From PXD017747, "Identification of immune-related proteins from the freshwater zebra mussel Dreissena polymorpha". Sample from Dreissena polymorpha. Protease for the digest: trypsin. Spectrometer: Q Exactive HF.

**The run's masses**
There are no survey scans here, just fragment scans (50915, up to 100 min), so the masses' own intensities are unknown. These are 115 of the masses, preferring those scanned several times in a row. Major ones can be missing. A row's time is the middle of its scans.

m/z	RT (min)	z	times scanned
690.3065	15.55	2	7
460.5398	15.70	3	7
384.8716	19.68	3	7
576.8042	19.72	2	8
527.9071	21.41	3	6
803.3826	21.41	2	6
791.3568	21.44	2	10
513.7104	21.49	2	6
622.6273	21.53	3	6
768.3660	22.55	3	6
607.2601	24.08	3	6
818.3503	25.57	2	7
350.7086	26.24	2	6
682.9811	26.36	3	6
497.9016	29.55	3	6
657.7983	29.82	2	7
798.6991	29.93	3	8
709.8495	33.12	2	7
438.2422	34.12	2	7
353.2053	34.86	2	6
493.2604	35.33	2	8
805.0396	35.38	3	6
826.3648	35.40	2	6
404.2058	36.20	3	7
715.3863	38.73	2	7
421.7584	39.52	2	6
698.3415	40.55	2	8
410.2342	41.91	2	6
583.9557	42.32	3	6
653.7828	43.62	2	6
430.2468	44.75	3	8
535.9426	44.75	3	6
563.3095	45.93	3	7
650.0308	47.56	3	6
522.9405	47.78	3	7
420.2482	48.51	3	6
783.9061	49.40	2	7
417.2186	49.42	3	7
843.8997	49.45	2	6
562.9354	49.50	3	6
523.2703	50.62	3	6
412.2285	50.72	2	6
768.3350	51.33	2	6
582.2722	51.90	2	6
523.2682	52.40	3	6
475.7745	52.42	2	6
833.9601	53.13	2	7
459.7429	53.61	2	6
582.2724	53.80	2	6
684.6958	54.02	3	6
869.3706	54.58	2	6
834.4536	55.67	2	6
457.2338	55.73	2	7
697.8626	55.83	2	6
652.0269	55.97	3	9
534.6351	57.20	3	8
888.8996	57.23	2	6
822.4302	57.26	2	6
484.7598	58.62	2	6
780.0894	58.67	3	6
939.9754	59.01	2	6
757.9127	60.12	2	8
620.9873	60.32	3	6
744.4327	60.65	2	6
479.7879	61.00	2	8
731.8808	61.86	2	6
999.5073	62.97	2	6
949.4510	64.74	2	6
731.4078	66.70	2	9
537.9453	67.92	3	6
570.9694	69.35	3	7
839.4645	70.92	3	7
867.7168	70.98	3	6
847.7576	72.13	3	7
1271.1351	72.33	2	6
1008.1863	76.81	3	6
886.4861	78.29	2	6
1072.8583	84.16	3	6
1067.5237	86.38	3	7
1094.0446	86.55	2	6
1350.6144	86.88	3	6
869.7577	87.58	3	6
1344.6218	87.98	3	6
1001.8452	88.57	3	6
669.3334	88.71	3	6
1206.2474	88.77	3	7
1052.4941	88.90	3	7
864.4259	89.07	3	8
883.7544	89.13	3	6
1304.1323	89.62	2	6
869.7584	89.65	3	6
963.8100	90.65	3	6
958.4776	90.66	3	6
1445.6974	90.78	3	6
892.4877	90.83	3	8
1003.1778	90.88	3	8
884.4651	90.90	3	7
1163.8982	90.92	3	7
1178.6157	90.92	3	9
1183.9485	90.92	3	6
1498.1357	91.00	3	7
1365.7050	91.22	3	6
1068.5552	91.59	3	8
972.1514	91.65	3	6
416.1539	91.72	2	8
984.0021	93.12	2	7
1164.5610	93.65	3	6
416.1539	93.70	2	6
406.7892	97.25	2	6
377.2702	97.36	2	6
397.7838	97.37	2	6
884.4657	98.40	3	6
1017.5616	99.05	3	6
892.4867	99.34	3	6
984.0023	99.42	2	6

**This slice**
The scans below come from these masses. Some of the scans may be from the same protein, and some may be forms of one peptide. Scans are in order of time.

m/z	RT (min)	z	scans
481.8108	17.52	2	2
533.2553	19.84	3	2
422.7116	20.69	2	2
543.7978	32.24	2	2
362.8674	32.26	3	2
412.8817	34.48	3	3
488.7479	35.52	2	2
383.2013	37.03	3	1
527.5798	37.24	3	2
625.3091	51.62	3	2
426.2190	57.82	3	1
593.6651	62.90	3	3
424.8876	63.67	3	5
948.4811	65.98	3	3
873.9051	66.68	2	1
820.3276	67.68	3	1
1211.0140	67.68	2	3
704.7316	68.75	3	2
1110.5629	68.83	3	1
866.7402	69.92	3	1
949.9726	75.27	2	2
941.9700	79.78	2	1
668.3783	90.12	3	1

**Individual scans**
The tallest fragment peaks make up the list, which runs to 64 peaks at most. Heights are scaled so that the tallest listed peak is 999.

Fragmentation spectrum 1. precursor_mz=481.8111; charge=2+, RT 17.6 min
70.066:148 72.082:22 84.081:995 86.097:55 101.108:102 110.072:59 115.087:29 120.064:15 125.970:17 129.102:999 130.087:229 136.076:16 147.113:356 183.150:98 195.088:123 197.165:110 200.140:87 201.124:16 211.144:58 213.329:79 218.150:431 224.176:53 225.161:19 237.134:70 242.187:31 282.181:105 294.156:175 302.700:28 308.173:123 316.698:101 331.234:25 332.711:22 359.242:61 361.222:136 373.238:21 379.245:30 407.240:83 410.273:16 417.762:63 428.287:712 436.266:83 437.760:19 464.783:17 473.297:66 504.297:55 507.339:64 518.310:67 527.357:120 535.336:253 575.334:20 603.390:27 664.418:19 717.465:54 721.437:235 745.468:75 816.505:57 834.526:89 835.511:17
Peptide candidates: {"KLGHVPIAK": 0.99}
Fragment ions: [(70.066, "imm P"), (72.082, "imm V"), (84.081, "imm K-NH3"), (86.097, "imm L/I"), (101.108, "a1"), (110.072, "imm H"), (129.102, "y1-H2O"), (130.087, "y1-NH3"), (147.113, "y1"), (183.150, "internal PI-CO"), (195.088, "internal GH"), (200.140, "y2-H2O"), (201.124, "y2-NH3"), (211.144, "internal PI"), (218.150, "y2"), (224.176, "b2-H2O"), (225.161, "b2-NH3"), (237.134, "internal HV"), (242.187, "b2"), (282.181, "b3-NH3"), (294.156, "internal GHV"), (308.173, "internal LGH"), (316.698, "b6++"), (331.234, "y3"), (332.711, "y6++"), (361.222, "y7++"), (373.238, "b7++"), (407.240, "internal LGHV"), (410.273, "y4-H2O"), (417.762, "y8++"), (428.287, "y4"), (436.266, "b4"), (473.297, "precursor-NH3++"), (507.339, "a5"), (518.310, "b5-NH3"), (527.357, "y5"), (535.336, "b5"), (664.418, "y6"), (721.437, "y7"), (745.468, "b7"), (816.505, "b8"), (834.526, "y8")]

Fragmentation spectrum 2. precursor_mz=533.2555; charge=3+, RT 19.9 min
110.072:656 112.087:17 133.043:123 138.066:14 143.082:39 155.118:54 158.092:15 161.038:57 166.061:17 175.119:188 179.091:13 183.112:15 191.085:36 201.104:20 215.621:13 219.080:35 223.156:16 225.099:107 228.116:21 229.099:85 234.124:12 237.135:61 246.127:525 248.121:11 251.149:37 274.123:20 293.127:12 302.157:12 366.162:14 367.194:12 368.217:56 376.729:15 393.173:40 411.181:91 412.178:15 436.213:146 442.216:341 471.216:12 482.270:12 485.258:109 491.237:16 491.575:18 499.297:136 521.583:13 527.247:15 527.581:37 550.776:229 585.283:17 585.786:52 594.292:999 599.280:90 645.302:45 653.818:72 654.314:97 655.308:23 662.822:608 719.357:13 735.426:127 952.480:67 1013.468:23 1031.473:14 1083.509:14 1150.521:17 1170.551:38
Peptide candidates: {"C(cam)LHSMGC(cam)PRPVQR": 0.99}
Fragment ions: [(110.072, "imm H"), (112.087, "imm R-NH3"), (133.043, "a1"), (158.092, "y1-NH3"), (175.119, "y1"), (191.085, "internal SM-CO"), (219.080, "internal SM"), (223.156, "internal LH-CO"), (225.099, "internal HS"), (246.127, "a2"), (251.149, "internal LH"), (274.123, "b2"), (368.217, "y6-NH3++"), (376.729, "y6++"), (393.173, "b3-H2O"), (411.181, "b3"), (442.216, "y11+++"), (471.216, "internal GC(cam)PR"), (482.270, "y4-NH3"), (485.258, "y8++"), (499.297, "y4"), (527.247, "precursor-H2O+++"), (527.581, "precursor-NH3+++"), (550.776, "y9++"), (585.283, "y10-H2O++"), (585.786, "y10-NH3++"), (594.292, "y10++"), (653.818, "y11-H2O++"), (654.314, "y11-NH3++"), (662.822, "y11++"), (719.357, "y12++"), (735.426, "y6-NH3"), (952.480, "y8-NH3"), (1083.509, "y9-NH3"), (1170.551, "y10-NH3")]

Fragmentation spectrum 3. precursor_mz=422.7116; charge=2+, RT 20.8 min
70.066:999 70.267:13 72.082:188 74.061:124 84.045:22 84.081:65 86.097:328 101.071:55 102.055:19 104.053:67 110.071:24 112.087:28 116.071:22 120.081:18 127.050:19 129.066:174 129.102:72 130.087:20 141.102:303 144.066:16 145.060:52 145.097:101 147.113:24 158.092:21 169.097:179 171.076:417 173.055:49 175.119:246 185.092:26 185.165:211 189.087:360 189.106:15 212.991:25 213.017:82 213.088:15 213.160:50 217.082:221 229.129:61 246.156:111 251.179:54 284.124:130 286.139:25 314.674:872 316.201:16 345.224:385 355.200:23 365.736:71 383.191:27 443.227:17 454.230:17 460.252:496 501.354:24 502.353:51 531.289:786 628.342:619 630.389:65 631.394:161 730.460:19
Peptide candidates: {"TDPADVAR": 0.99}
Fragment ions: [(70.066, "imm P"), (72.082, "imm V"), (74.061, "a1"), (112.087, "imm R-NH3"), (141.102, "internal PA-CO"), (158.092, "y1-NH3"), (169.097, "internal PA"), (175.119, "y1"), (185.092, "internal DP-CO"), (189.087, "a2"), (213.088, "internal DP"), (217.082, "b2"), (229.129, "y2-NH3"), (246.156, "y2"), (284.124, "internal DPA"), (286.139, "a3"), (314.674, "y6++"), (345.224, "y3"), (383.191, "internal PADV"), (443.227, "y4-NH3"), (454.230, "internal PADVA"), (460.252, "y4"), (531.289, "y5"), (628.342, "y6")]

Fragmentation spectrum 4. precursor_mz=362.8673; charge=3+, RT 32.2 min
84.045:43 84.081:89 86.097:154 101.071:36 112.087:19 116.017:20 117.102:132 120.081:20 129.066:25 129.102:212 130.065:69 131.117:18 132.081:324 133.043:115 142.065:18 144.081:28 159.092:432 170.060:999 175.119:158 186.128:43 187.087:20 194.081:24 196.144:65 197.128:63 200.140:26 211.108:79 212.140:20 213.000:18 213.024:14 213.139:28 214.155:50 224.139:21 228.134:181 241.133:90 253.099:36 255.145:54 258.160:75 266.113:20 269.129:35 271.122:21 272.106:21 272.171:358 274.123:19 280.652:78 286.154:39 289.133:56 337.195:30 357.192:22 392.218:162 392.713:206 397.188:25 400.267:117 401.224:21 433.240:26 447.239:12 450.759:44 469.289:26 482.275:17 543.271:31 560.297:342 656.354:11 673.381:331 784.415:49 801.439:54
Peptide candidates: {"WVQIC(cam)KPR": 0.99}
Fragment ions: [(84.045, "imm Q-NH3"), (84.081, "imm K-NH3"), (86.097, "imm L/I"), (101.071, "imm Q"), (112.087, "imm R-NH3"), (133.043, "imm C(cam)"), (159.092, "imm W"), (175.119, "y1"), (200.140, "internal VQ-CO"), (228.134, "internal VQ"), (255.145, "y2-NH3"), (258.160, "a2"), (272.171, "y2"), (274.123, "internal IC(cam)"), (280.652, "y4++"), (286.154, "b2"), (289.133, "internal C(cam)K"), (337.195, "y5++"), (357.192, "precursor-NH3+++"), (392.713, "y6-NH3++"), (397.188, "b3-NH3"), (400.267, "y3"), (401.224, "y6++"), (450.759, "y7++"), (543.271, "y4-NH3"), (560.297, "y4"), (656.354, "y5-NH3"), (673.381, "y5"), (784.415, "y6-NH3"), (801.439, "y6")]

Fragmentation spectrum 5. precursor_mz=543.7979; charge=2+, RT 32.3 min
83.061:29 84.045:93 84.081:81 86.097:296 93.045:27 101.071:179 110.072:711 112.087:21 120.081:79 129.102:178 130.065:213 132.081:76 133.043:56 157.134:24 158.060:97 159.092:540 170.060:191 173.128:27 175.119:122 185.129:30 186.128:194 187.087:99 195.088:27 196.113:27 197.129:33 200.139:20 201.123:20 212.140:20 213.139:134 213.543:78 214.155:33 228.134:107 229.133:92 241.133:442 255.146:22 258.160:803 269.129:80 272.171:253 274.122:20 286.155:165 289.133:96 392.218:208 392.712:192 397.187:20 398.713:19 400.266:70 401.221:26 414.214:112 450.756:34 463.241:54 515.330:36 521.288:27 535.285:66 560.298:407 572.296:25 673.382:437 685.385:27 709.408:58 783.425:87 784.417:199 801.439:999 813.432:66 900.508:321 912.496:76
The same neutral mass as scan 4, in a different charge state and at about the same time. Recurring here: scan 4's y1, y2, y3, y4, y5, y6, y6++ and y7++.
Peptide candidates: {"WVQIC(cam)KPR": 0.99}
Fragment ions: [(84.045, "imm Q-NH3"), (84.081, "imm K-NH3"), (86.097, "imm L/I"), (101.071, "imm Q"), (112.087, "imm R-NH3"), (133.043, "imm C(cam)"), (159.092, "imm W"), (175.119, "y1"), (200.139, "internal VQ-CO"), (228.134, "internal VQ"), (255.146, "y2-NH3"), (258.160, "a2"), (272.171, "y2"), (274.122, "internal IC(cam)"), (286.155, "b2"), (289.133, "internal C(cam)K"), (392.712, "y6-NH3++"), (397.187, "b3-NH3"), (400.266, "y3"), (401.221, "y6++"), (414.214, "b3"), (450.756, "y7++"), (535.285, "precursor-NH3++"), (560.298, "y4"), (673.382, "y5"), (784.417, "y6-NH3"), (801.439, "y6"), (900.508, "y7")]

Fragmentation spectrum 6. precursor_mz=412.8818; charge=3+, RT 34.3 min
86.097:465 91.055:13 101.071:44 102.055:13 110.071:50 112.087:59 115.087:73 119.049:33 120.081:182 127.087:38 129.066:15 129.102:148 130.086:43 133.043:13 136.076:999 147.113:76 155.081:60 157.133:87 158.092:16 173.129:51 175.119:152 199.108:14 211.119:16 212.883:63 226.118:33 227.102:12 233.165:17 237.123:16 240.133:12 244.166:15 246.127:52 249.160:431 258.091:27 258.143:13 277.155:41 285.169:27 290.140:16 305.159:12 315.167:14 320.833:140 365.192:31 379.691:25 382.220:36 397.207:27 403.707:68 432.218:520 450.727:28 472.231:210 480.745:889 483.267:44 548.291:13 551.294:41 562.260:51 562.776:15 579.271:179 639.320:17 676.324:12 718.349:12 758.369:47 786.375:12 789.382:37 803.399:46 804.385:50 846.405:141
Peptide candidates: none found

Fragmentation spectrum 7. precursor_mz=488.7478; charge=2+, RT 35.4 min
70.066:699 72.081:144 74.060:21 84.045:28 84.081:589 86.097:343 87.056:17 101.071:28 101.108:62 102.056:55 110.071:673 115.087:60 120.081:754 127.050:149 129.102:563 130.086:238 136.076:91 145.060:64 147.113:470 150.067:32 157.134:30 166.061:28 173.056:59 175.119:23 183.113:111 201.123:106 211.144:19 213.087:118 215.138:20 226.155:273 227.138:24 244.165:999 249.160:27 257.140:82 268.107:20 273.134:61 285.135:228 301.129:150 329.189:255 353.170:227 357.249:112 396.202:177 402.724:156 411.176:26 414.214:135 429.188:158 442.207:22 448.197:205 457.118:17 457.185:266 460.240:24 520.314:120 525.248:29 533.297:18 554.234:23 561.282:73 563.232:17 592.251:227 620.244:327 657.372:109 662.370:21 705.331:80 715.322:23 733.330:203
Peptide candidates: {"GDFHYLPK": 0.99}
Fragment ions: [(70.066, "imm P"), (84.081, "imm K-NH3"), (86.097, "imm L/I"), (101.108, "imm K"), (110.071, "imm H"), (120.081, "imm F"), (129.102, "y1-H2O"), (130.086, "y1-NH3"), (136.076, "imm Y"), (145.060, "a2"), (147.113, "y1"), (173.056, "b2"), (211.144, "internal LP"), (226.155, "y2-H2O"), (227.138, "y2-NH3"), (244.165, "y2"), (257.140, "internal FH-CO"), (273.134, "internal HY-CO"), (285.135, "internal FH"), (301.129, "internal HY"), (329.189, "y5++"), (357.249, "y3"), (402.724, "y6++"), (414.214, "internal HYL"), (429.188, "a4"), (448.197, "internal FHY"), (457.185, "b4"), (460.240, "y7++"), (520.314, "y4"), (561.282, "internal FHYL"), (592.251, "a5"), (620.244, "b5"), (657.372, "y5"), (705.331, "a6"), (715.322, "b6-H2O"), (733.330, "b6")]

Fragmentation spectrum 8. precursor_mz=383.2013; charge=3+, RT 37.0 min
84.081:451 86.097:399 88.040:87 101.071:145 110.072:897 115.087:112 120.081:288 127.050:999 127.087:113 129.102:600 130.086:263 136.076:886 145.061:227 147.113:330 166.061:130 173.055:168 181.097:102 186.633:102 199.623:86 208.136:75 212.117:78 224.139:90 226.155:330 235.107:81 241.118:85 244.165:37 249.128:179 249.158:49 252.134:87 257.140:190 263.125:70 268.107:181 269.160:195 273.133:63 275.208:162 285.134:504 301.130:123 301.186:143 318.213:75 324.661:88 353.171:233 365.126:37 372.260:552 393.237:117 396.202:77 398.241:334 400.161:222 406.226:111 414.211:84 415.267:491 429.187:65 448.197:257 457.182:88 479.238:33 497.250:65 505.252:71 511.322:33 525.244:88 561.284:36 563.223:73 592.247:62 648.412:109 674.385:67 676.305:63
Against scan 7, this peptide measures about 171.10 Da heavier. Recurring here: that scan's b2, b4 and y1. Shifted by that mass: that scan's y2 to 415.267 (y3 here).
Peptide candidates: {"GDFHYLPK(carb)K": 0.90}
Fragment ions: [(84.081, "imm K-NH3"), (86.097, "imm L/I"), (88.040, "imm D"), (110.072, "imm H"), (120.081, "imm F"), (129.102, "y1-H2O"), (130.086, "y1-NH3"), (136.076, "imm Y"), (145.061, "a2"), (147.113, "y1"), (173.055, "b2"), (199.623, "y3-NH3++"), (208.136, "y3++"), (301.186, "y2-NH3"), (318.213, "y2"), (398.241, "y3-NH3"), (400.161, "internal DFH"), (406.226, "y6-NH3++"), (414.211, "internal HYL"), (415.267, "y3"), (429.187, "a4"), (448.197, "internal FHY"), (457.182, "b4"), (511.322, "y4-NH3"), (561.284, "internal FHYL"), (563.223, "internal DFHY"), (674.385, "y5-NH3")]

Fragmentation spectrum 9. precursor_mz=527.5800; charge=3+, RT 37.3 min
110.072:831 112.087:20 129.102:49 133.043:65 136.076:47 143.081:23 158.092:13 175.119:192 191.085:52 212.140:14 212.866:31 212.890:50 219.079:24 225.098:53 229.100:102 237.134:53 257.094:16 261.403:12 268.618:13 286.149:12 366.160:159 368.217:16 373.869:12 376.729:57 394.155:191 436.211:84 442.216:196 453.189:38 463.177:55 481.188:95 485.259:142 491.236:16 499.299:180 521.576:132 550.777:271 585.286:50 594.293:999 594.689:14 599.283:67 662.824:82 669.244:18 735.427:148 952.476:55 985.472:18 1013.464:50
Relative to scan 2, this peptide measures about 17.03 Da lighter. The peaks in common include scan 2's y1, y4, y6++, y8++, y9++, y10++, y11++ and y11+++. Moved by the same mass: scan 2's b2 to 257.094, b3 to 394.155.
Peptide candidates: {"C(pyrocam)LHSMGC(cam)PRPVQR": 0.75, "none of these": 0.25}
Fragment ions: [(110.072, "imm H"), (112.087, "imm R-NH3"), (133.043, "imm C(cam)"), (158.092, "y1-NH3"), (175.119, "y1"), (191.085, "internal SM-CO"), (219.079, "internal SM"), (225.098, "internal HS"), (229.100, "a2"), (257.094, "b2"), (286.149, "y2-NH3"), (366.160, "a3"), (368.217, "y6-NH3++"), (376.729, "y6++"), (394.155, "b3"), (442.216, "y11+++"), (453.189, "a4"), (463.177, "b4-H2O"), (481.188, "b4"), (485.259, "y8++"), (499.299, "y4"), (521.576, "precursor-H2O+++"), (550.777, "y9++"), (585.286, "y10-H2O++"), (594.293, "y10++"), (662.824, "y11++"), (669.244, "b6"), (735.427, "y6-NH3"), (952.476, "y8-NH3")]

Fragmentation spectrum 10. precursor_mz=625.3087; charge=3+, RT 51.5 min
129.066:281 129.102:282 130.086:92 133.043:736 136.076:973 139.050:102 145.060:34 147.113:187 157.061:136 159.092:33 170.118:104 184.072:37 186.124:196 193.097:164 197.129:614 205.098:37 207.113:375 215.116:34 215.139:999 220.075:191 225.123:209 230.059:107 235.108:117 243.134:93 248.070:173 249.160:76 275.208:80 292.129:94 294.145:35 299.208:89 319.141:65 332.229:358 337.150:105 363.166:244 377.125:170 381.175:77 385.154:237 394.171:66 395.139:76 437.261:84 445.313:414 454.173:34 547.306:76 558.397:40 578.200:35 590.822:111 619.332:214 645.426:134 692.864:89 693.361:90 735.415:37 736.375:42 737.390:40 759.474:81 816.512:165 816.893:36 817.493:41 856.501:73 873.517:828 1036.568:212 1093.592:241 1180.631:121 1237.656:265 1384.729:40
Peptide candidates: {"EIC(cam)SFGSGYGGNSILGKK": 0.70, "EIC(cam)SFGSGYGGNSLLGKK": 0.30}
These differ only by I and L, which have the same mass.
Fragment ions (best match): [(129.102, "y1-H2O"), (130.086, "y1-NH3"), (133.043, "imm C(cam)"), (136.076, "imm Y"), (145.060, "internal GS"), (147.113, "y1"), (186.124, "internal GK"), (205.098, "internal FG"), (207.113, "internal SF-CO"), (215.139, "a2"), (220.075, "internal C(cam)S-CO"), (225.123, "b2-H2O"), (230.059, "internal C(cam)S-H2O"), (235.108, "internal SF"), (243.134, "b2"), (248.070, "internal C(cam)S"), (275.208, "y2"), (292.129, "internal SFG"), (299.208, "internal LGK"), (332.229, "y3"), (377.125, "internal C(cam)SF-H2O"), (385.154, "b3-H2O"), (395.139, "internal C(cam)SF"), (437.261, "y9++"), (445.313, "y4"), (547.306, "y11++"), (558.397, "y5"), (590.822, "y12++"), (619.332, "y13++"), (645.426, "y6"), (692.864, "y14++"), (693.361, "y14++ 13C"), (736.375, "y15++"), (759.474, "y7"), (873.517, "y9"), (1036.568, "y10"), (1093.592, "y11"), (1180.631, "y12"), (1237.656, "y13"), (1384.729, "y14")]

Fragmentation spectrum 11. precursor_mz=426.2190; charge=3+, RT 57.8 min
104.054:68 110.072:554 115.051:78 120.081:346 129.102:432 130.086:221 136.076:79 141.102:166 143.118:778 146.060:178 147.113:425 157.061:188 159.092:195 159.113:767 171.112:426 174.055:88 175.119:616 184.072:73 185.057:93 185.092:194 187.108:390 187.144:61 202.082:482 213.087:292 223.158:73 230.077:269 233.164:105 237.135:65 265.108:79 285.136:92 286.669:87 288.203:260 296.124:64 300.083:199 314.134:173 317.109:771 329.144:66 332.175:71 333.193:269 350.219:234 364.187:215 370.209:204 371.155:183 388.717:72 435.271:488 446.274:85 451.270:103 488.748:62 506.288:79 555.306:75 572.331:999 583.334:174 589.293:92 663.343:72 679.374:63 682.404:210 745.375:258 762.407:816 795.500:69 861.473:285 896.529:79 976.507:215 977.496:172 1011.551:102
Peptide candidates: {"VSNDVW(kyn)HFLR": 0.90}
Fragment ions: [(110.072, "imm H"), (120.081, "imm F"), (159.092, "imm W"), (159.113, "a2"), (175.119, "y1"), (184.072, "internal SN-H2O"), (187.108, "b2"), (202.082, "internal SN"), (230.077, "internal ND"), (285.136, "internal HF"), (286.669, "y4++"), (288.203, "y2"), (317.109, "internal SND"), (329.144, "internal NDV"), (364.187, "y8+++"), (435.271, "y3"), (555.306, "y4-NH3"), (572.331, "y4"), (589.293, "y9++"), (745.375, "y5-NH3"), (762.407, "y5"), (861.473, "y6"), (976.507, "y7")]

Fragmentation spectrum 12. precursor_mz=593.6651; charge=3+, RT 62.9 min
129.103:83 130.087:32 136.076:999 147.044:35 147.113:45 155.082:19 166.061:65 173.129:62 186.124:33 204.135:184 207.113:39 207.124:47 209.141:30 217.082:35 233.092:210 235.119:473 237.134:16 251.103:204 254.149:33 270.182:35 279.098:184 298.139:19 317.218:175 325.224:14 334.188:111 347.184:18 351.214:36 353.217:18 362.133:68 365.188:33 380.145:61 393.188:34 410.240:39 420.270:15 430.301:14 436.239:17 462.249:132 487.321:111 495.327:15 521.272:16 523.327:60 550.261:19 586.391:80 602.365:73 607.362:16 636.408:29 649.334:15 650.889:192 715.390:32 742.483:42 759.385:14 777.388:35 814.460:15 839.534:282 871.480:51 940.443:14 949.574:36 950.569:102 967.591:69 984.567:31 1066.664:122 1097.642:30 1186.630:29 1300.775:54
Peptide candidates: {"YDTVPHVQPGVVGILGK": 0.99}
Fragment ions: [(129.103, "y1-H2O"), (130.087, "y1-NH3"), (136.076, "imm Y"), (147.113, "y1"), (155.082, "internal PG"), (186.124, "y2-H2O"), (204.135, "y2"), (207.124, "internal PH-CO"), (209.141, "internal HV-CO"), (217.082, "internal DT"), (235.119, "internal PH"), (237.134, "internal HV"), (251.103, "a2"), (254.149, "internal PGV"), (270.182, "internal VGI"), (279.098, "b2"), (317.218, "y3"), (334.188, "internal VPH"), (353.217, "internal PGVV"), (362.133, "b3-H2O"), (380.145, "b3"), (410.240, "internal PGVVG"), (420.270, "y9++"), (430.301, "y4"), (462.249, "internal PHVQ"), (487.321, "y5"), (523.327, "internal PGVVGI"), (586.391, "y6"), (602.365, "y12++"), (650.889, "y13++"), (742.483, "y8"), (839.534, "y9"), (940.443, "b8"), (950.569, "y10-NH3"), (967.591, "y10"), (1066.664, "y11"), (1300.775, "y13")]

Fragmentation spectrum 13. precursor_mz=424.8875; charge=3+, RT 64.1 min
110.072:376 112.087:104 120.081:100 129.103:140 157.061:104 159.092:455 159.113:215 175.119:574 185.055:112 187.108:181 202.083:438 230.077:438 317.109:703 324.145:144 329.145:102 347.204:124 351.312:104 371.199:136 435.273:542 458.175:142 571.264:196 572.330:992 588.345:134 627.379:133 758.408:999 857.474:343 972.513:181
Against scan 11, the neutral mass is about 3.99 Da lighter. The peaks in common include scan 11's b2, y1, y3 and y4. Shifted by that mass: that scan's y5 to 758.408, y6 to 857.474, y7 to 972.513.
Peptide candidates: {"VSNDVWHFLR": 0.99}
Fragment ions: [(110.072, "imm H"), (112.087, "imm R-NH3"), (120.081, "imm F"), (159.092, "imm W"), (159.113, "a2"), (175.119, "y1"), (187.108, "b2"), (202.083, "internal SN"), (230.077, "internal ND"), (317.109, "internal SND"), (324.145, "internal WH"), (329.145, "internal NDV"), (371.199, "y5-NH3++"), (435.273, "y3"), (572.330, "y4"), (758.408, "y5"), (857.474, "y6"), (972.513, "y7")]

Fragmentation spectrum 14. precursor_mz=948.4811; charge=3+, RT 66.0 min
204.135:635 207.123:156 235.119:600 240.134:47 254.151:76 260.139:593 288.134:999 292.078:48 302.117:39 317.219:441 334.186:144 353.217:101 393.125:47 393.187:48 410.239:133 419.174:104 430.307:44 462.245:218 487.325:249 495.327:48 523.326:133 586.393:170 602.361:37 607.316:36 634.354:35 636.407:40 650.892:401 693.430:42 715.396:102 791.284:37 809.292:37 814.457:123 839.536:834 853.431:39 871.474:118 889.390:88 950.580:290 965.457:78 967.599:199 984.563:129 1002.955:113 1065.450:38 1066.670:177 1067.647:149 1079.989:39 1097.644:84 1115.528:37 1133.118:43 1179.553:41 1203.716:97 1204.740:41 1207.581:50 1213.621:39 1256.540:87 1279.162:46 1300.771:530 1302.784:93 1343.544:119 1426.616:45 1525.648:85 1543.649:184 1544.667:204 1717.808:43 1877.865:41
Relative to scan 12, this peptide measures about 1064.45 Da heavier. The peaks in common include scan 12's y5, y6, y9, y10, y11, y12++, y13 and y13++. Shifted by that mass: that scan's b2 to 1343.544 (b10 here).
Peptide candidates: {"TWMC(cam)TEQKYDTVPHVQPGVVGILGK": 0.99}
Fragment ions: [(204.135, "y2"), (207.123, "internal PH-CO"), (235.119, "internal PH"), (254.151, "internal PGV"), (260.139, "a2"), (288.134, "b2"), (292.078, "internal MC(cam)"), (317.219, "y3"), (334.186, "internal VPH"), (353.217, "internal PGVV"), (393.125, "internal MC(cam)T"), (410.239, "internal PGVVG"), (419.174, "b3"), (430.307, "y4"), (462.245, "internal PHVQ"), (487.325, "y5"), (523.326, "internal PGVVGI"), (586.393, "y6"), (602.361, "y12++"), (650.892, "y13++"), (791.284, "b6-H2O"), (809.292, "b6"), (839.536, "y9"), (889.390, "b14++"), (950.580, "y10-NH3"), (967.599, "y10"), (1002.955, "b16++"), (1065.450, "b8"), (1066.670, "y11"), (1079.989, "b18++"), (1133.118, "y21++"), (1203.716, "y12"), (1207.581, "b21++"), (1300.771, "y13"), (1343.544, "b10"), (1525.648, "b12-H2O"), (1543.649, "b12")]

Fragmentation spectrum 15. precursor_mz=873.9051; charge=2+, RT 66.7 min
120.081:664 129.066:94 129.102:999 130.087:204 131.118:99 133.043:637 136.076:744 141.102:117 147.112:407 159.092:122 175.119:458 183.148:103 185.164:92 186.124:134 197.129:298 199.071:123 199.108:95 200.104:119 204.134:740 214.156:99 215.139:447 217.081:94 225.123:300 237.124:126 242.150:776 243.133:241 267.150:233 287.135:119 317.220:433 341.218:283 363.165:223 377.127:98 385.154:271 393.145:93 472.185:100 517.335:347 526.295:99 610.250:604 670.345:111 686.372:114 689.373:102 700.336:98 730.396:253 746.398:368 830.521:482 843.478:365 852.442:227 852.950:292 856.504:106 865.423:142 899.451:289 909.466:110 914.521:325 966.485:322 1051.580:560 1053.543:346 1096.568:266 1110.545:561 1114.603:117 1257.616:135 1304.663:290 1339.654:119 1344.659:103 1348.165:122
Peptide candidates: {"EIC(cam)SFGSGYGGN(deam)SILGK": 0.85, "EIC(cam)SFGSGYGGN(deam)SLLGK": 0.10}
These differ only by I and L, which have the same mass.
Fragment ions (best match): [(120.081, "imm F"), (129.102, "y1-H2O"), (130.087, "y1-NH3"), (133.043, "imm C(cam)"), (136.076, "imm Y"), (147.112, "y1"), (186.124, "y2-H2O"), (204.134, "y2"), (215.139, "a2"), (225.123, "b2-H2O"), (243.133, "b2"), (317.220, "y3"), (385.154, "b3-H2O"), (472.185, "b4-H2O"), (517.335, "y5"), (689.373, "y7"), (746.398, "y8"), (909.466, "y9"), (966.485, "y10"), (1110.545, "y12"), (1257.616, "y13"), (1344.659, "y14")]

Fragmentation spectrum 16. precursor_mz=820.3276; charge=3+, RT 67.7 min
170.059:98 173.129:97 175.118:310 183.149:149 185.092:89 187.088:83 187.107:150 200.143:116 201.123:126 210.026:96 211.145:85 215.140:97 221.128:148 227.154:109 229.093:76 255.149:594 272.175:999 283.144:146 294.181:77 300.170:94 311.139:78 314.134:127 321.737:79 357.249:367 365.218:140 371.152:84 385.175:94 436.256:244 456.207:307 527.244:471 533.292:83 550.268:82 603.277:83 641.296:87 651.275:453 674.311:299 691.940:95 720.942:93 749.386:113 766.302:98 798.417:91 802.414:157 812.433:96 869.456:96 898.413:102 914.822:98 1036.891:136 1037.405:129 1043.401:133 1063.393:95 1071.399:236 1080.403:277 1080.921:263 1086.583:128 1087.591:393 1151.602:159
Peptide candidates: {"WISPDEAAEHLENYDGC(cam)MAGR with a calcium ion in place of two protons (+37.947 Da) (unlocalised)": 0.40, "none of these": 0.60}
Fragment ions: [(175.118, "y1"), (272.175, "a2"), (300.170, "b2"), (651.275, "y6"), (766.302, "y7"), (1036.891, "y18++"), (1037.405, "b9"), (1043.401, "y9"), (1071.399, "y19-H2O++"), (1080.403, "y19++")]

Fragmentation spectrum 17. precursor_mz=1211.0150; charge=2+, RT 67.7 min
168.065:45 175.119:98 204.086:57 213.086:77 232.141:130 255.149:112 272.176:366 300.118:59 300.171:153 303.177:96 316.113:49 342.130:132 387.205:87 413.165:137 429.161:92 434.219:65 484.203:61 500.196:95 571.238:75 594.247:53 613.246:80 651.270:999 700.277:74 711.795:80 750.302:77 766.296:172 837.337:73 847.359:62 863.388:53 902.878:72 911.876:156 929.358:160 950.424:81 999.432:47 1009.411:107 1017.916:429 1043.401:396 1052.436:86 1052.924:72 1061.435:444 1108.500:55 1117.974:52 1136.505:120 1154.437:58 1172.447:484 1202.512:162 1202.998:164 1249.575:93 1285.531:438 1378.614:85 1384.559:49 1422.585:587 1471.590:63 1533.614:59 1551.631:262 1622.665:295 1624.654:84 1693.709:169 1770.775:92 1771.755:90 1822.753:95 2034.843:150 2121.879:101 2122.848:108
Peptide candidates: {"WISPDEAAEHLENYDGC(cam)MAGR": 0.99}
Fragment ions: [(175.119, "y1"), (213.086, "internal PD"), (232.141, "y2"), (272.176, "a2"), (300.118, "internal SPD"), (300.171, "b2"), (303.177, "y3"), (316.113, "internal DEA"), (342.130, "internal PDE"), (387.205, "b3"), (413.165, "internal PDEA"), (429.161, "internal SPDE"), (434.219, "y4"), (484.203, "internal PDEAA"), (594.247, "y5"), (613.246, "internal PDEAAE"), (651.270, "y6"), (711.795, "y12++"), (766.296, "y7"), (847.359, "y15++"), (902.878, "y16-H2O++"), (911.876, "y16++"), (929.358, "y8"), (999.432, "b9"), (1009.411, "y18-NH3++"), (1017.916, "y18++"), (1043.401, "y9"), (1052.436, "y19-H2O++"), (1052.924, "y19-NH3++"), (1061.435, "y19++"), (1108.500, "a10"), (1117.974, "y20++"), (1136.505, "b10"), (1154.437, "y10-H2O"), (1172.447, "y10"), (1202.512, "precursor-NH3++"), (1249.575, "b11"), (1285.531, "y11"), (1378.614, "b12"), (1422.585, "y12"), (1533.614, "y13-H2O"), (1551.631, "y13"), (1622.665, "y14"), (1693.709, "y15"), (1770.775, "b15"), (1822.753, "y16"), (2034.843, "y18"), (2121.879, "y19")]

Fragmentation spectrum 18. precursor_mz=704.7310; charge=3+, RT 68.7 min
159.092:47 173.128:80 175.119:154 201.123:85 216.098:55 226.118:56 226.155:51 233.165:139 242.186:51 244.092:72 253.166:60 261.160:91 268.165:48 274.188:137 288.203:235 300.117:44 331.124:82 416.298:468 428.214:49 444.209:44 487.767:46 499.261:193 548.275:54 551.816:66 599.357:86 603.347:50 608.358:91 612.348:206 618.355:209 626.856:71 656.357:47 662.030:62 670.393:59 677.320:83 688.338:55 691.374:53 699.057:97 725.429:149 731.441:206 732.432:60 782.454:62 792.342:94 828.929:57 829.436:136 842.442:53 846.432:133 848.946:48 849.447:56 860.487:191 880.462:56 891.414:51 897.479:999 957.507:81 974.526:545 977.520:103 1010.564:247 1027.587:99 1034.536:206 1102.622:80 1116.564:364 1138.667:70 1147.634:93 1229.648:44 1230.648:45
Peptide candidates: none found

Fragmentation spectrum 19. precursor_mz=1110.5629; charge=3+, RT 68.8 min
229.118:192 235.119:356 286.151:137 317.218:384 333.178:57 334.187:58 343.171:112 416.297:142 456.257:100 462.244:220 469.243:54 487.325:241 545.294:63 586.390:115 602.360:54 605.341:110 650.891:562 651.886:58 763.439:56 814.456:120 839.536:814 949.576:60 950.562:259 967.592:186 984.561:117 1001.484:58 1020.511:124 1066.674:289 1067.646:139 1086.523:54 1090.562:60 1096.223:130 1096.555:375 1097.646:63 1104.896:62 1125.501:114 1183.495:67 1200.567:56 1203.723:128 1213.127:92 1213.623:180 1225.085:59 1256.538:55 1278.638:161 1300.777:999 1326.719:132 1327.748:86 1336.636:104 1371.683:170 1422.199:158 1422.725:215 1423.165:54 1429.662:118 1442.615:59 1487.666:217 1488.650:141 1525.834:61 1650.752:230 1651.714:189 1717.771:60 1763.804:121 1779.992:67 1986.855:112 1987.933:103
Peptide candidates: {"VESK(carb)TWMC(cam)TEQKYDTVPHVQPGVVGILGK": 0.40, "none of these": 0.60}
Fragment ions: [(229.118, "b2"), (235.119, "internal PH"), (317.218, "y3"), (334.187, "internal VPH"), (462.244, "internal PHVQ"), (469.243, "b4-H2O"), (487.325, "y5"), (586.390, "y6"), (602.360, "y12++"), (650.891, "y13++"), (839.536, "y9"), (950.562, "y10-NH3"), (967.592, "y10"), (1066.674, "y11"), (1104.896, "precursor-NH3+++"), (1203.723, "y12"), (1213.127, "y22++"), (1213.623, "y22++ 13C"), (1278.638, "y23++"), (1300.777, "y13"), (1371.683, "y24++"), (1422.199, "b24++")]

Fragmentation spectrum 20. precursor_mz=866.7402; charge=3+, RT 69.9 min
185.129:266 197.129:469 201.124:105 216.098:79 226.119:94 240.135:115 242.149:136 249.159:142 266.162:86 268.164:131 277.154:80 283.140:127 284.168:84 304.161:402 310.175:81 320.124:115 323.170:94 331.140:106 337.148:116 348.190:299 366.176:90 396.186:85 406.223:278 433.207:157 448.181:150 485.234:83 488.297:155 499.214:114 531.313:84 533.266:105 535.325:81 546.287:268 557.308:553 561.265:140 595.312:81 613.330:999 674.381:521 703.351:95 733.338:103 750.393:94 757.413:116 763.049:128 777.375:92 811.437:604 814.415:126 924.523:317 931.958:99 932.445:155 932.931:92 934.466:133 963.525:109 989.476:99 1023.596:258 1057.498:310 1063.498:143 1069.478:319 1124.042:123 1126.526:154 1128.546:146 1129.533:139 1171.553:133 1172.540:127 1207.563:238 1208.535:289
Peptide candidates: {"AIYIC(cam)DGSQDEATEVIHKLEER and a sodium ion in place of a proton (+21.982 Da), position not fixed by the fragments": 0.90}
Fragment ions: [(185.129, "b2"), (304.161, "y2"), (348.190, "b3"), (406.223, "y6++"), (433.207, "y3"), (546.287, "y4"), (674.381, "y5"), (811.437, "y6"), (924.523, "y7"), (931.958, "y16++"), (989.476, "y17++"), (1023.596, "y8"), (1069.478, "y18++"), (1207.563, "y20++")]

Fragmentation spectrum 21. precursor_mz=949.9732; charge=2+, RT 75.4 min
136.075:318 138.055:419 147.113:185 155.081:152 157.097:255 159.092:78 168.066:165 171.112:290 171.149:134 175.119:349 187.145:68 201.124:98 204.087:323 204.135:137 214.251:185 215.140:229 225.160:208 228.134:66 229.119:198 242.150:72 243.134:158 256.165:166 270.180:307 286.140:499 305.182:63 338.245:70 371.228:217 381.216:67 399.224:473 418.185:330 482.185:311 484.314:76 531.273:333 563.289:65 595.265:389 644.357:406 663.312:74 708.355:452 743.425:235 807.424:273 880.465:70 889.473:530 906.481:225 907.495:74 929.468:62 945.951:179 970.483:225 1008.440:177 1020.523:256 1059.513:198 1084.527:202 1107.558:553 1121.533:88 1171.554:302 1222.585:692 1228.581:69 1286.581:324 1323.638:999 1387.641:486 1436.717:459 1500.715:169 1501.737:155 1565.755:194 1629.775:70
Peptide candidates: {"IGVELTDSNYVLLC(cam)M(ox)R": 0.99}
Fragment ions: [(136.075, "imm Y"), (171.112, "b2"), (175.119, "y1"), (270.180, "b3"), (286.140, "internal GVE"), (371.228, "a4"), (381.216, "b4-H2O"), (399.224, "b4"), (418.185, "y3-CH4SO"), (482.185, "y3"), (531.273, "y4-CH4SO"), (595.265, "y4"), (644.357, "y5-CH4SO"), (708.355, "y5"), (743.425, "y6-CH4SO"), (807.424, "y6"), (906.481, "y7-CH4SO"), (929.468, "b9"), (970.483, "y7"), (1020.523, "y8-CH4SO"), (1084.527, "y8"), (1107.558, "y9-CH4SO"), (1171.554, "y9"), (1222.585, "y10-CH4SO"), (1286.581, "y10"), (1323.638, "y11-CH4SO"), (1387.641, "y11"), (1436.717, "y12-CH4SO"), (1500.715, "y12"), (1565.755, "y13-CH4SO"), (1629.775, "y13")]

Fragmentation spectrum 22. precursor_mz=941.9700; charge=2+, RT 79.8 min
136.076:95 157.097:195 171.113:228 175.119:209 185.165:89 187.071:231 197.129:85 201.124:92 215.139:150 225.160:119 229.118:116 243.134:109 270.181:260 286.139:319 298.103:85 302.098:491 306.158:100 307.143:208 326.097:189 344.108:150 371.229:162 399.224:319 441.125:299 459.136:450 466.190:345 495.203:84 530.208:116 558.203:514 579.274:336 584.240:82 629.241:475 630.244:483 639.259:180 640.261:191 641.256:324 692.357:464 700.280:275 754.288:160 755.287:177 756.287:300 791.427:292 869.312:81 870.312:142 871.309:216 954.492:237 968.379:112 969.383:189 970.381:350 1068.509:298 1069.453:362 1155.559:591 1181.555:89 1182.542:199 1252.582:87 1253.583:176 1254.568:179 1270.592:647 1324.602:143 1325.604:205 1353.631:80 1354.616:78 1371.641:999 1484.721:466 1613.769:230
Compared with scan 21, the neutral mass is about 16.01 Da lighter. Shared peaks include scan 21's b2, b3, b4 and y1. Moved by the same mass: that scan's y3 to 466.190, y5 to 692.357, y6 to 791.427, y7 to 954.492, y9 to 1155.559.
Peptide candidates: {"IGVELTDSNYVLLC(cam)MR": 0.99}
Fragment ions: [(136.076, "imm Y"), (171.113, "b2"), (175.119, "y1"), (270.181, "b3"), (286.139, "internal GVE"), (306.158, "y2"), (371.229, "a4"), (399.224, "b4"), (466.190, "y3"), (579.274, "y4"), (692.357, "y5"), (791.427, "y6"), (954.492, "y7"), (1155.559, "y9"), (1252.582, "y10-H2O"), (1270.592, "y10"), (1353.631, "y11-H2O"), (1354.616, "y11-NH3"), (1371.641, "y11"), (1484.721, "y12"), (1613.769, "y13")]

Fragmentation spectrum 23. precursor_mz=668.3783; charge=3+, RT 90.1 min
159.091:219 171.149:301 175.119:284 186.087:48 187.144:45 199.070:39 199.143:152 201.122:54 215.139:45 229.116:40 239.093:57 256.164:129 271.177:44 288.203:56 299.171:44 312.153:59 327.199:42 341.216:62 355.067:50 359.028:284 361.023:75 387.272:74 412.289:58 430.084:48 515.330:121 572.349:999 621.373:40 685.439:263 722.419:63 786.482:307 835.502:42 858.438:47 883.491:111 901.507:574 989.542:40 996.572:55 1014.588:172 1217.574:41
Peptide candidates: no confident match

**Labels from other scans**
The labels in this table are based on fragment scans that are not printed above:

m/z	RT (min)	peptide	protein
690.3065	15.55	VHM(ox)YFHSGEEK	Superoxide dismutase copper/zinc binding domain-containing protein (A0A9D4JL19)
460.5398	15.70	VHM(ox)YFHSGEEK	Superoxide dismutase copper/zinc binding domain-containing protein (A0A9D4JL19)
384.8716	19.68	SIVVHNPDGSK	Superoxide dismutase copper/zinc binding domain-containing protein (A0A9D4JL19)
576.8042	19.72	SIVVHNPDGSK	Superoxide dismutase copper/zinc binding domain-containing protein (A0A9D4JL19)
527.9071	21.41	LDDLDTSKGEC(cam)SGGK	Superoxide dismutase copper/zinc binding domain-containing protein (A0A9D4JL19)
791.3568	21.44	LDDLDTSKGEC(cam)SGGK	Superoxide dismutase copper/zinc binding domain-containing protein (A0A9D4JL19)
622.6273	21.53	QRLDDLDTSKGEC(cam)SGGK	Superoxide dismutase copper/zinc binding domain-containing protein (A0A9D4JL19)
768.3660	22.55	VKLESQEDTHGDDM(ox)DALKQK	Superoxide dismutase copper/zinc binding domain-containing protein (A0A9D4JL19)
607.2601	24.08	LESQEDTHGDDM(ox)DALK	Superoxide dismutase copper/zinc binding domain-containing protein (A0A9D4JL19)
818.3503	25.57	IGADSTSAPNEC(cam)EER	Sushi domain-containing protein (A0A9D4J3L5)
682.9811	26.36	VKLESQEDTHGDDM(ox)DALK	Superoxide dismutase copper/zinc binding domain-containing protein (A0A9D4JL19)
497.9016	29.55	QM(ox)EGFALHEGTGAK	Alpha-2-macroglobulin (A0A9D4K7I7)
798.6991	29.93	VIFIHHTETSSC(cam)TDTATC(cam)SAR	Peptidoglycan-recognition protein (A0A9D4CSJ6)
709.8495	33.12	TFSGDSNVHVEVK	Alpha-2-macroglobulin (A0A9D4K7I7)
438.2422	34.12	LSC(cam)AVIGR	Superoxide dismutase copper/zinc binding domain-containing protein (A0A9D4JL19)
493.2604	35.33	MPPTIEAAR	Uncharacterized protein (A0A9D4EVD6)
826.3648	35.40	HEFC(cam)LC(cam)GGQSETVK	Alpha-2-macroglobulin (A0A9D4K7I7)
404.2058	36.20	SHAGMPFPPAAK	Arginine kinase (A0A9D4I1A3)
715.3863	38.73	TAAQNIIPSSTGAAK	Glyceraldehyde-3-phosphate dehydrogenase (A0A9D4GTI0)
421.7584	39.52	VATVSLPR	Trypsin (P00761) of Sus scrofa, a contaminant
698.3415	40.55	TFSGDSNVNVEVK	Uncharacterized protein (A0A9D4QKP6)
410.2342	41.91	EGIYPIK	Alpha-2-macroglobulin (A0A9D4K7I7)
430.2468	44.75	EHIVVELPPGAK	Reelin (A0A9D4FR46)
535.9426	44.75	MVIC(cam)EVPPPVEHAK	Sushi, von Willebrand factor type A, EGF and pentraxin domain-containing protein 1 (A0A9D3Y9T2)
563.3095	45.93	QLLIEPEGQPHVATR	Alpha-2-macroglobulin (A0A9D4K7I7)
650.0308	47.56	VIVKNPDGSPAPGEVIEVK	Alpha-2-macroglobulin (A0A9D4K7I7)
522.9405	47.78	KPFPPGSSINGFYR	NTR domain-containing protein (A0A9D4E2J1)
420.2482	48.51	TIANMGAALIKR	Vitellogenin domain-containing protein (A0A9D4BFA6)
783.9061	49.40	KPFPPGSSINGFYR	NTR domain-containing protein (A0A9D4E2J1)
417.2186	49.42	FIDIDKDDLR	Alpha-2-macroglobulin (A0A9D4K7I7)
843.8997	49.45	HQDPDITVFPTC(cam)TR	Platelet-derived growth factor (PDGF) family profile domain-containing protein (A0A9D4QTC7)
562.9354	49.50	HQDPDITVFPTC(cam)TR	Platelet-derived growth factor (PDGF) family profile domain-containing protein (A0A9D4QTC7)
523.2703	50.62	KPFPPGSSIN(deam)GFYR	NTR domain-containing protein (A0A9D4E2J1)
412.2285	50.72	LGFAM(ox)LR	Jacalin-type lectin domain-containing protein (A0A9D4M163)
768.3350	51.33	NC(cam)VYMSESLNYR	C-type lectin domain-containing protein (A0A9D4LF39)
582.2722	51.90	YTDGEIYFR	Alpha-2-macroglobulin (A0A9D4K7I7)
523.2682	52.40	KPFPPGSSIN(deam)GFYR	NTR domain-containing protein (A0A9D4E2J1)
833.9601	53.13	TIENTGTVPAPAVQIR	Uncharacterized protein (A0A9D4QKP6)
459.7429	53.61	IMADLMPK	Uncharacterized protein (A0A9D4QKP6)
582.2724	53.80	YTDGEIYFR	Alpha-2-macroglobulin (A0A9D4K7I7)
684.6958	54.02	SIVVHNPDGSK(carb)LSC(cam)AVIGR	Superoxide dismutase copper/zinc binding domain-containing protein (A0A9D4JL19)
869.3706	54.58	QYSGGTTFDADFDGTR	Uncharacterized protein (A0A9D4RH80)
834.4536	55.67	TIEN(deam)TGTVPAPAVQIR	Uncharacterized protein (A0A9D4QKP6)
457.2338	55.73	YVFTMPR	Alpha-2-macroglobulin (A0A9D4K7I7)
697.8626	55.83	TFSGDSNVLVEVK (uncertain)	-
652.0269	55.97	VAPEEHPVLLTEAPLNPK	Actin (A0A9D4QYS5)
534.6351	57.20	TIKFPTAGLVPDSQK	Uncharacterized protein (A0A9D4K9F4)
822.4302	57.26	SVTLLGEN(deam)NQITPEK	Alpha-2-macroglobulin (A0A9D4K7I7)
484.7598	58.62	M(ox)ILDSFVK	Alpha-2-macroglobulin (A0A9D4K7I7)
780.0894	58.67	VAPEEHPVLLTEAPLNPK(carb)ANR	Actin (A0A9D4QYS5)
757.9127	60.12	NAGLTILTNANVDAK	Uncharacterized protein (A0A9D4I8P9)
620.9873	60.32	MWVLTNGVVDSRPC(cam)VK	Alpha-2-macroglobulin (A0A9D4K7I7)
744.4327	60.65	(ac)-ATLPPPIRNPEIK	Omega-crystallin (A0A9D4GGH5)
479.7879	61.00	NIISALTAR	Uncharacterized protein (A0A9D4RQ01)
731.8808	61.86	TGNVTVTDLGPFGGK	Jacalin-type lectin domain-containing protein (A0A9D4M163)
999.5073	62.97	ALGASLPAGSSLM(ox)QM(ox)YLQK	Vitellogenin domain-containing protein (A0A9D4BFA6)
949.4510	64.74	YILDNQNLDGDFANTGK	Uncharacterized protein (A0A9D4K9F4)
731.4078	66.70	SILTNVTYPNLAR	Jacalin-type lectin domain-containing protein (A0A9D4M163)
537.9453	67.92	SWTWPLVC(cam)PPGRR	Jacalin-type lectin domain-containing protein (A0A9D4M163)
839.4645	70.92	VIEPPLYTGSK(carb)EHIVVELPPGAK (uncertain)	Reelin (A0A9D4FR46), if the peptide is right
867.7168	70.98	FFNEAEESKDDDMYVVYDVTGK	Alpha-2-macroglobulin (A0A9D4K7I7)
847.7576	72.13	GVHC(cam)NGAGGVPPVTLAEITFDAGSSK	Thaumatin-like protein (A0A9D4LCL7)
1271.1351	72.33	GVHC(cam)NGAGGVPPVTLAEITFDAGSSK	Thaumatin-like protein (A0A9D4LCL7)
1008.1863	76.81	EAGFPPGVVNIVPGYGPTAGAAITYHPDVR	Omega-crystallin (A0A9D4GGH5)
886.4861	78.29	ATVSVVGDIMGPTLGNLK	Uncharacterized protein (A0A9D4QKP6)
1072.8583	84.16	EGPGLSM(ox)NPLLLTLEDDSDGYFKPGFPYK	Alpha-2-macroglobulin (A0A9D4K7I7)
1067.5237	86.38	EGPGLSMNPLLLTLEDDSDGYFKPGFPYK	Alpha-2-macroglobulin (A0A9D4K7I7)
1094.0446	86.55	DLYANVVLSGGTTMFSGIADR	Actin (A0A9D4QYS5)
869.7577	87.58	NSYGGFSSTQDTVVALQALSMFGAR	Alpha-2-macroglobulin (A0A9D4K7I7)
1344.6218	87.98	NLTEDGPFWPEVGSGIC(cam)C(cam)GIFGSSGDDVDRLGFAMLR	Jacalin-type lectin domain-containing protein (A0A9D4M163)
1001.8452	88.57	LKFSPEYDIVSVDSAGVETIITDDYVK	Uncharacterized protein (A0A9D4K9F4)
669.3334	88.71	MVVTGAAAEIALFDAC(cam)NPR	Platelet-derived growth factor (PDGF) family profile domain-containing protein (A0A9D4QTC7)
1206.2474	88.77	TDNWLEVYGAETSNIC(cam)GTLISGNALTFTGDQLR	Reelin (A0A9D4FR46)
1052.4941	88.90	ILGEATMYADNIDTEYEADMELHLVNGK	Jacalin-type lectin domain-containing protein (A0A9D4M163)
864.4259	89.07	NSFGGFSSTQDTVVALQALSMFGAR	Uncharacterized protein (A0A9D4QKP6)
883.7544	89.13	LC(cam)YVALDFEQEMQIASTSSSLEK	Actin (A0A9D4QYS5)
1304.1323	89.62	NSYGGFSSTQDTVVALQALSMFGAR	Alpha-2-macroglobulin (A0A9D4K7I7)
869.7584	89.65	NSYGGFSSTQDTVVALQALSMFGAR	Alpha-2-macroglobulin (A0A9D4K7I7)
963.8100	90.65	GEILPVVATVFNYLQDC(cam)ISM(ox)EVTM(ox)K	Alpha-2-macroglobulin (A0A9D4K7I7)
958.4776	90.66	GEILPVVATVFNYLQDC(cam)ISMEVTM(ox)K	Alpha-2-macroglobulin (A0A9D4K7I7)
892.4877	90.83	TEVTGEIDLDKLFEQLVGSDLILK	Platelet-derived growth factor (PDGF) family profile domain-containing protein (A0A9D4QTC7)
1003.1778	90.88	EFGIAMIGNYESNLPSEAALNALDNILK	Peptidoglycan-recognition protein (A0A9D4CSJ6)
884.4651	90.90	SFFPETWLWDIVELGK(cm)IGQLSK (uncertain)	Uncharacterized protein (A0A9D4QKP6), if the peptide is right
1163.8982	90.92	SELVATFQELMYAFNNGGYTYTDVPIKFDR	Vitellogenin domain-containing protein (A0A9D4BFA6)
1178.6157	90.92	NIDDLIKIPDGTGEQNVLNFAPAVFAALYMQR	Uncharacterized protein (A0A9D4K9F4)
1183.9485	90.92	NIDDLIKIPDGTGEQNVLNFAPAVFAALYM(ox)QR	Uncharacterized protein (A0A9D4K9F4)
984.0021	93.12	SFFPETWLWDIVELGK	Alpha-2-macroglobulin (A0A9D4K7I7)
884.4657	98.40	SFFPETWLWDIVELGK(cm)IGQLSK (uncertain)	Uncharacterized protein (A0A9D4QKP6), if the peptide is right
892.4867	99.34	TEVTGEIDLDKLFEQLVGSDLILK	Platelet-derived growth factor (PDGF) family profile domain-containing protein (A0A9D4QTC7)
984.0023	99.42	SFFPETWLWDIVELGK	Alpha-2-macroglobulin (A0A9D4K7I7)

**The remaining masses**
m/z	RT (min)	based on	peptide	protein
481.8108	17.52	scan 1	KLGHVPIAK	phosphoenolpyruvate carboxykinase (GTP) (A0A9D4E6I1)
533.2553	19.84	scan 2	C(cam)LHSMGC(cam)PRPVQR	phosphoenolpyruvate carboxykinase (GTP) (A0A9D4E6I1)
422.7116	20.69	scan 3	TDPADVAR	phosphoenolpyruvate carboxykinase (GTP) (A0A9D4E6I1)
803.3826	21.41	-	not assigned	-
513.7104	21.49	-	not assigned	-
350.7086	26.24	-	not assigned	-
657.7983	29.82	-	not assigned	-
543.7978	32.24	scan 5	WVQIC(cam)KPR	phosphoenolpyruvate carboxykinase (GTP) (A0A9D4E6I1)
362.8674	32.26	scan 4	WVQIC(cam)KPR	phosphoenolpyruvate carboxykinase (GTP) (A0A9D4E6I1)
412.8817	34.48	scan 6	not assigned	-
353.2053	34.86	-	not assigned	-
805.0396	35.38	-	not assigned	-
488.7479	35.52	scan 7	GDFHYLPK	phosphoenolpyruvate carboxykinase (GTP) (A0A9D4E6I1)
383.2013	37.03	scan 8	GDFHYLPK(carb)K	phosphoenolpyruvate carboxykinase (GTP) (A0A9D4E6I1)
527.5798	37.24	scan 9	C(pyrocam)LHSMGC(cam)PRPVQR (uncertain)	phosphoenolpyruvate carboxykinase (GTP) (A0A9D4E6I1), if the peptide is right
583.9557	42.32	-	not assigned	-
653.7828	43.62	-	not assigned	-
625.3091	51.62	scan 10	EIC(cam)SFGSGYGGNSILGKK (I or L uncertain)	phosphoenolpyruvate carboxykinase (GTP) (A0A9D4E6I1)
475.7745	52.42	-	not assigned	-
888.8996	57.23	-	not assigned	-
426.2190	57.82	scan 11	VSNDVW(kyn)HFLR	phosphoenolpyruvate carboxykinase (GTP) (A0A9D4E6I1)
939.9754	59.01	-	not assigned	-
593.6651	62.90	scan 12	YDTVPHVQPGVVGILGK	phosphoenolpyruvate carboxykinase (GTP) (A0A9D4E6I1)
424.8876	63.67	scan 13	VSNDVWHFLR	phosphoenolpyruvate carboxykinase (GTP) (A0A9D4E6I1)
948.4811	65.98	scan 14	TWMC(cam)TEQKYDTVPHVQPGVVGILGK	phosphoenolpyruvate carboxykinase (GTP) (A0A9D4E6I1)
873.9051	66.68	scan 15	EIC(cam)SFGSGYGGN(deam)SILGK	phosphoenolpyruvate carboxykinase (GTP) (A0A9D4E6I1)
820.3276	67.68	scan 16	WISPDEAAEHLENYDGC(cam)MAGR plus a calcium ion in place of two protons (+37.947 Da), site not determined (only a guess)	phosphoenolpyruvate carboxykinase (GTP) (A0A9D4E6I1), if the peptide is right
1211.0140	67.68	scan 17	WISPDEAAEHLENYDGC(cam)MAGR	phosphoenolpyruvate carboxykinase (GTP) (A0A9D4E6I1)
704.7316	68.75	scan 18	not assigned	-
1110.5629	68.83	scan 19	VESK(carb)TWMC(cam)TEQKYDTVPHVQPGVVGILGK (only a guess)	phosphoenolpyruvate carboxykinase (GTP) (A0A9D4E6I1), if the peptide is right
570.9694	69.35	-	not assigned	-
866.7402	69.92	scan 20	AIYIC(cam)DGSQDEATEVIHKLEER + a sodium ion in place of a proton (+21.982 Da) (site open)	phosphoenolpyruvate carboxykinase (GTP) (A0A9D4E6I1)
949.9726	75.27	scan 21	IGVELTDSNYVLLC(cam)M(ox)R	phosphoenolpyruvate carboxykinase (GTP) (A0A9D4E6I1)
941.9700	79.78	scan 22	IGVELTDSNYVLLC(cam)MR	phosphoenolpyruvate carboxykinase (GTP) (A0A9D4E6I1)
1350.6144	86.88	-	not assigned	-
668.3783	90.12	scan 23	not assigned	-
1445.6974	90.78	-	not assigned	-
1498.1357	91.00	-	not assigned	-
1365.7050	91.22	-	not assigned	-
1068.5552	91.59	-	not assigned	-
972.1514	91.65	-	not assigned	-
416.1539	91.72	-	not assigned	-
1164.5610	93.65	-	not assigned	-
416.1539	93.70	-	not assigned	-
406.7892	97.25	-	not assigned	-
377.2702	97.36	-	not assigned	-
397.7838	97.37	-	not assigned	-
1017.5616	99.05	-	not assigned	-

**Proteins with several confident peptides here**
- Scans 1, 2, 3, 4, 5, 7, 8, 10, 11, 12, 13, 14, 15, 17, 20, 21 and 22: 14 peptides of phosphoenolpyruvate carboxykinase (GTP) (DPMN_174514, A0A9D4E6I1). These scans cover residues 27-44, 52-81, 98-105, 110-155, 174-189, 194-203, 212-224 and 247-264 of its 650 residues. Scans 9, 16 and 19 may belong here too.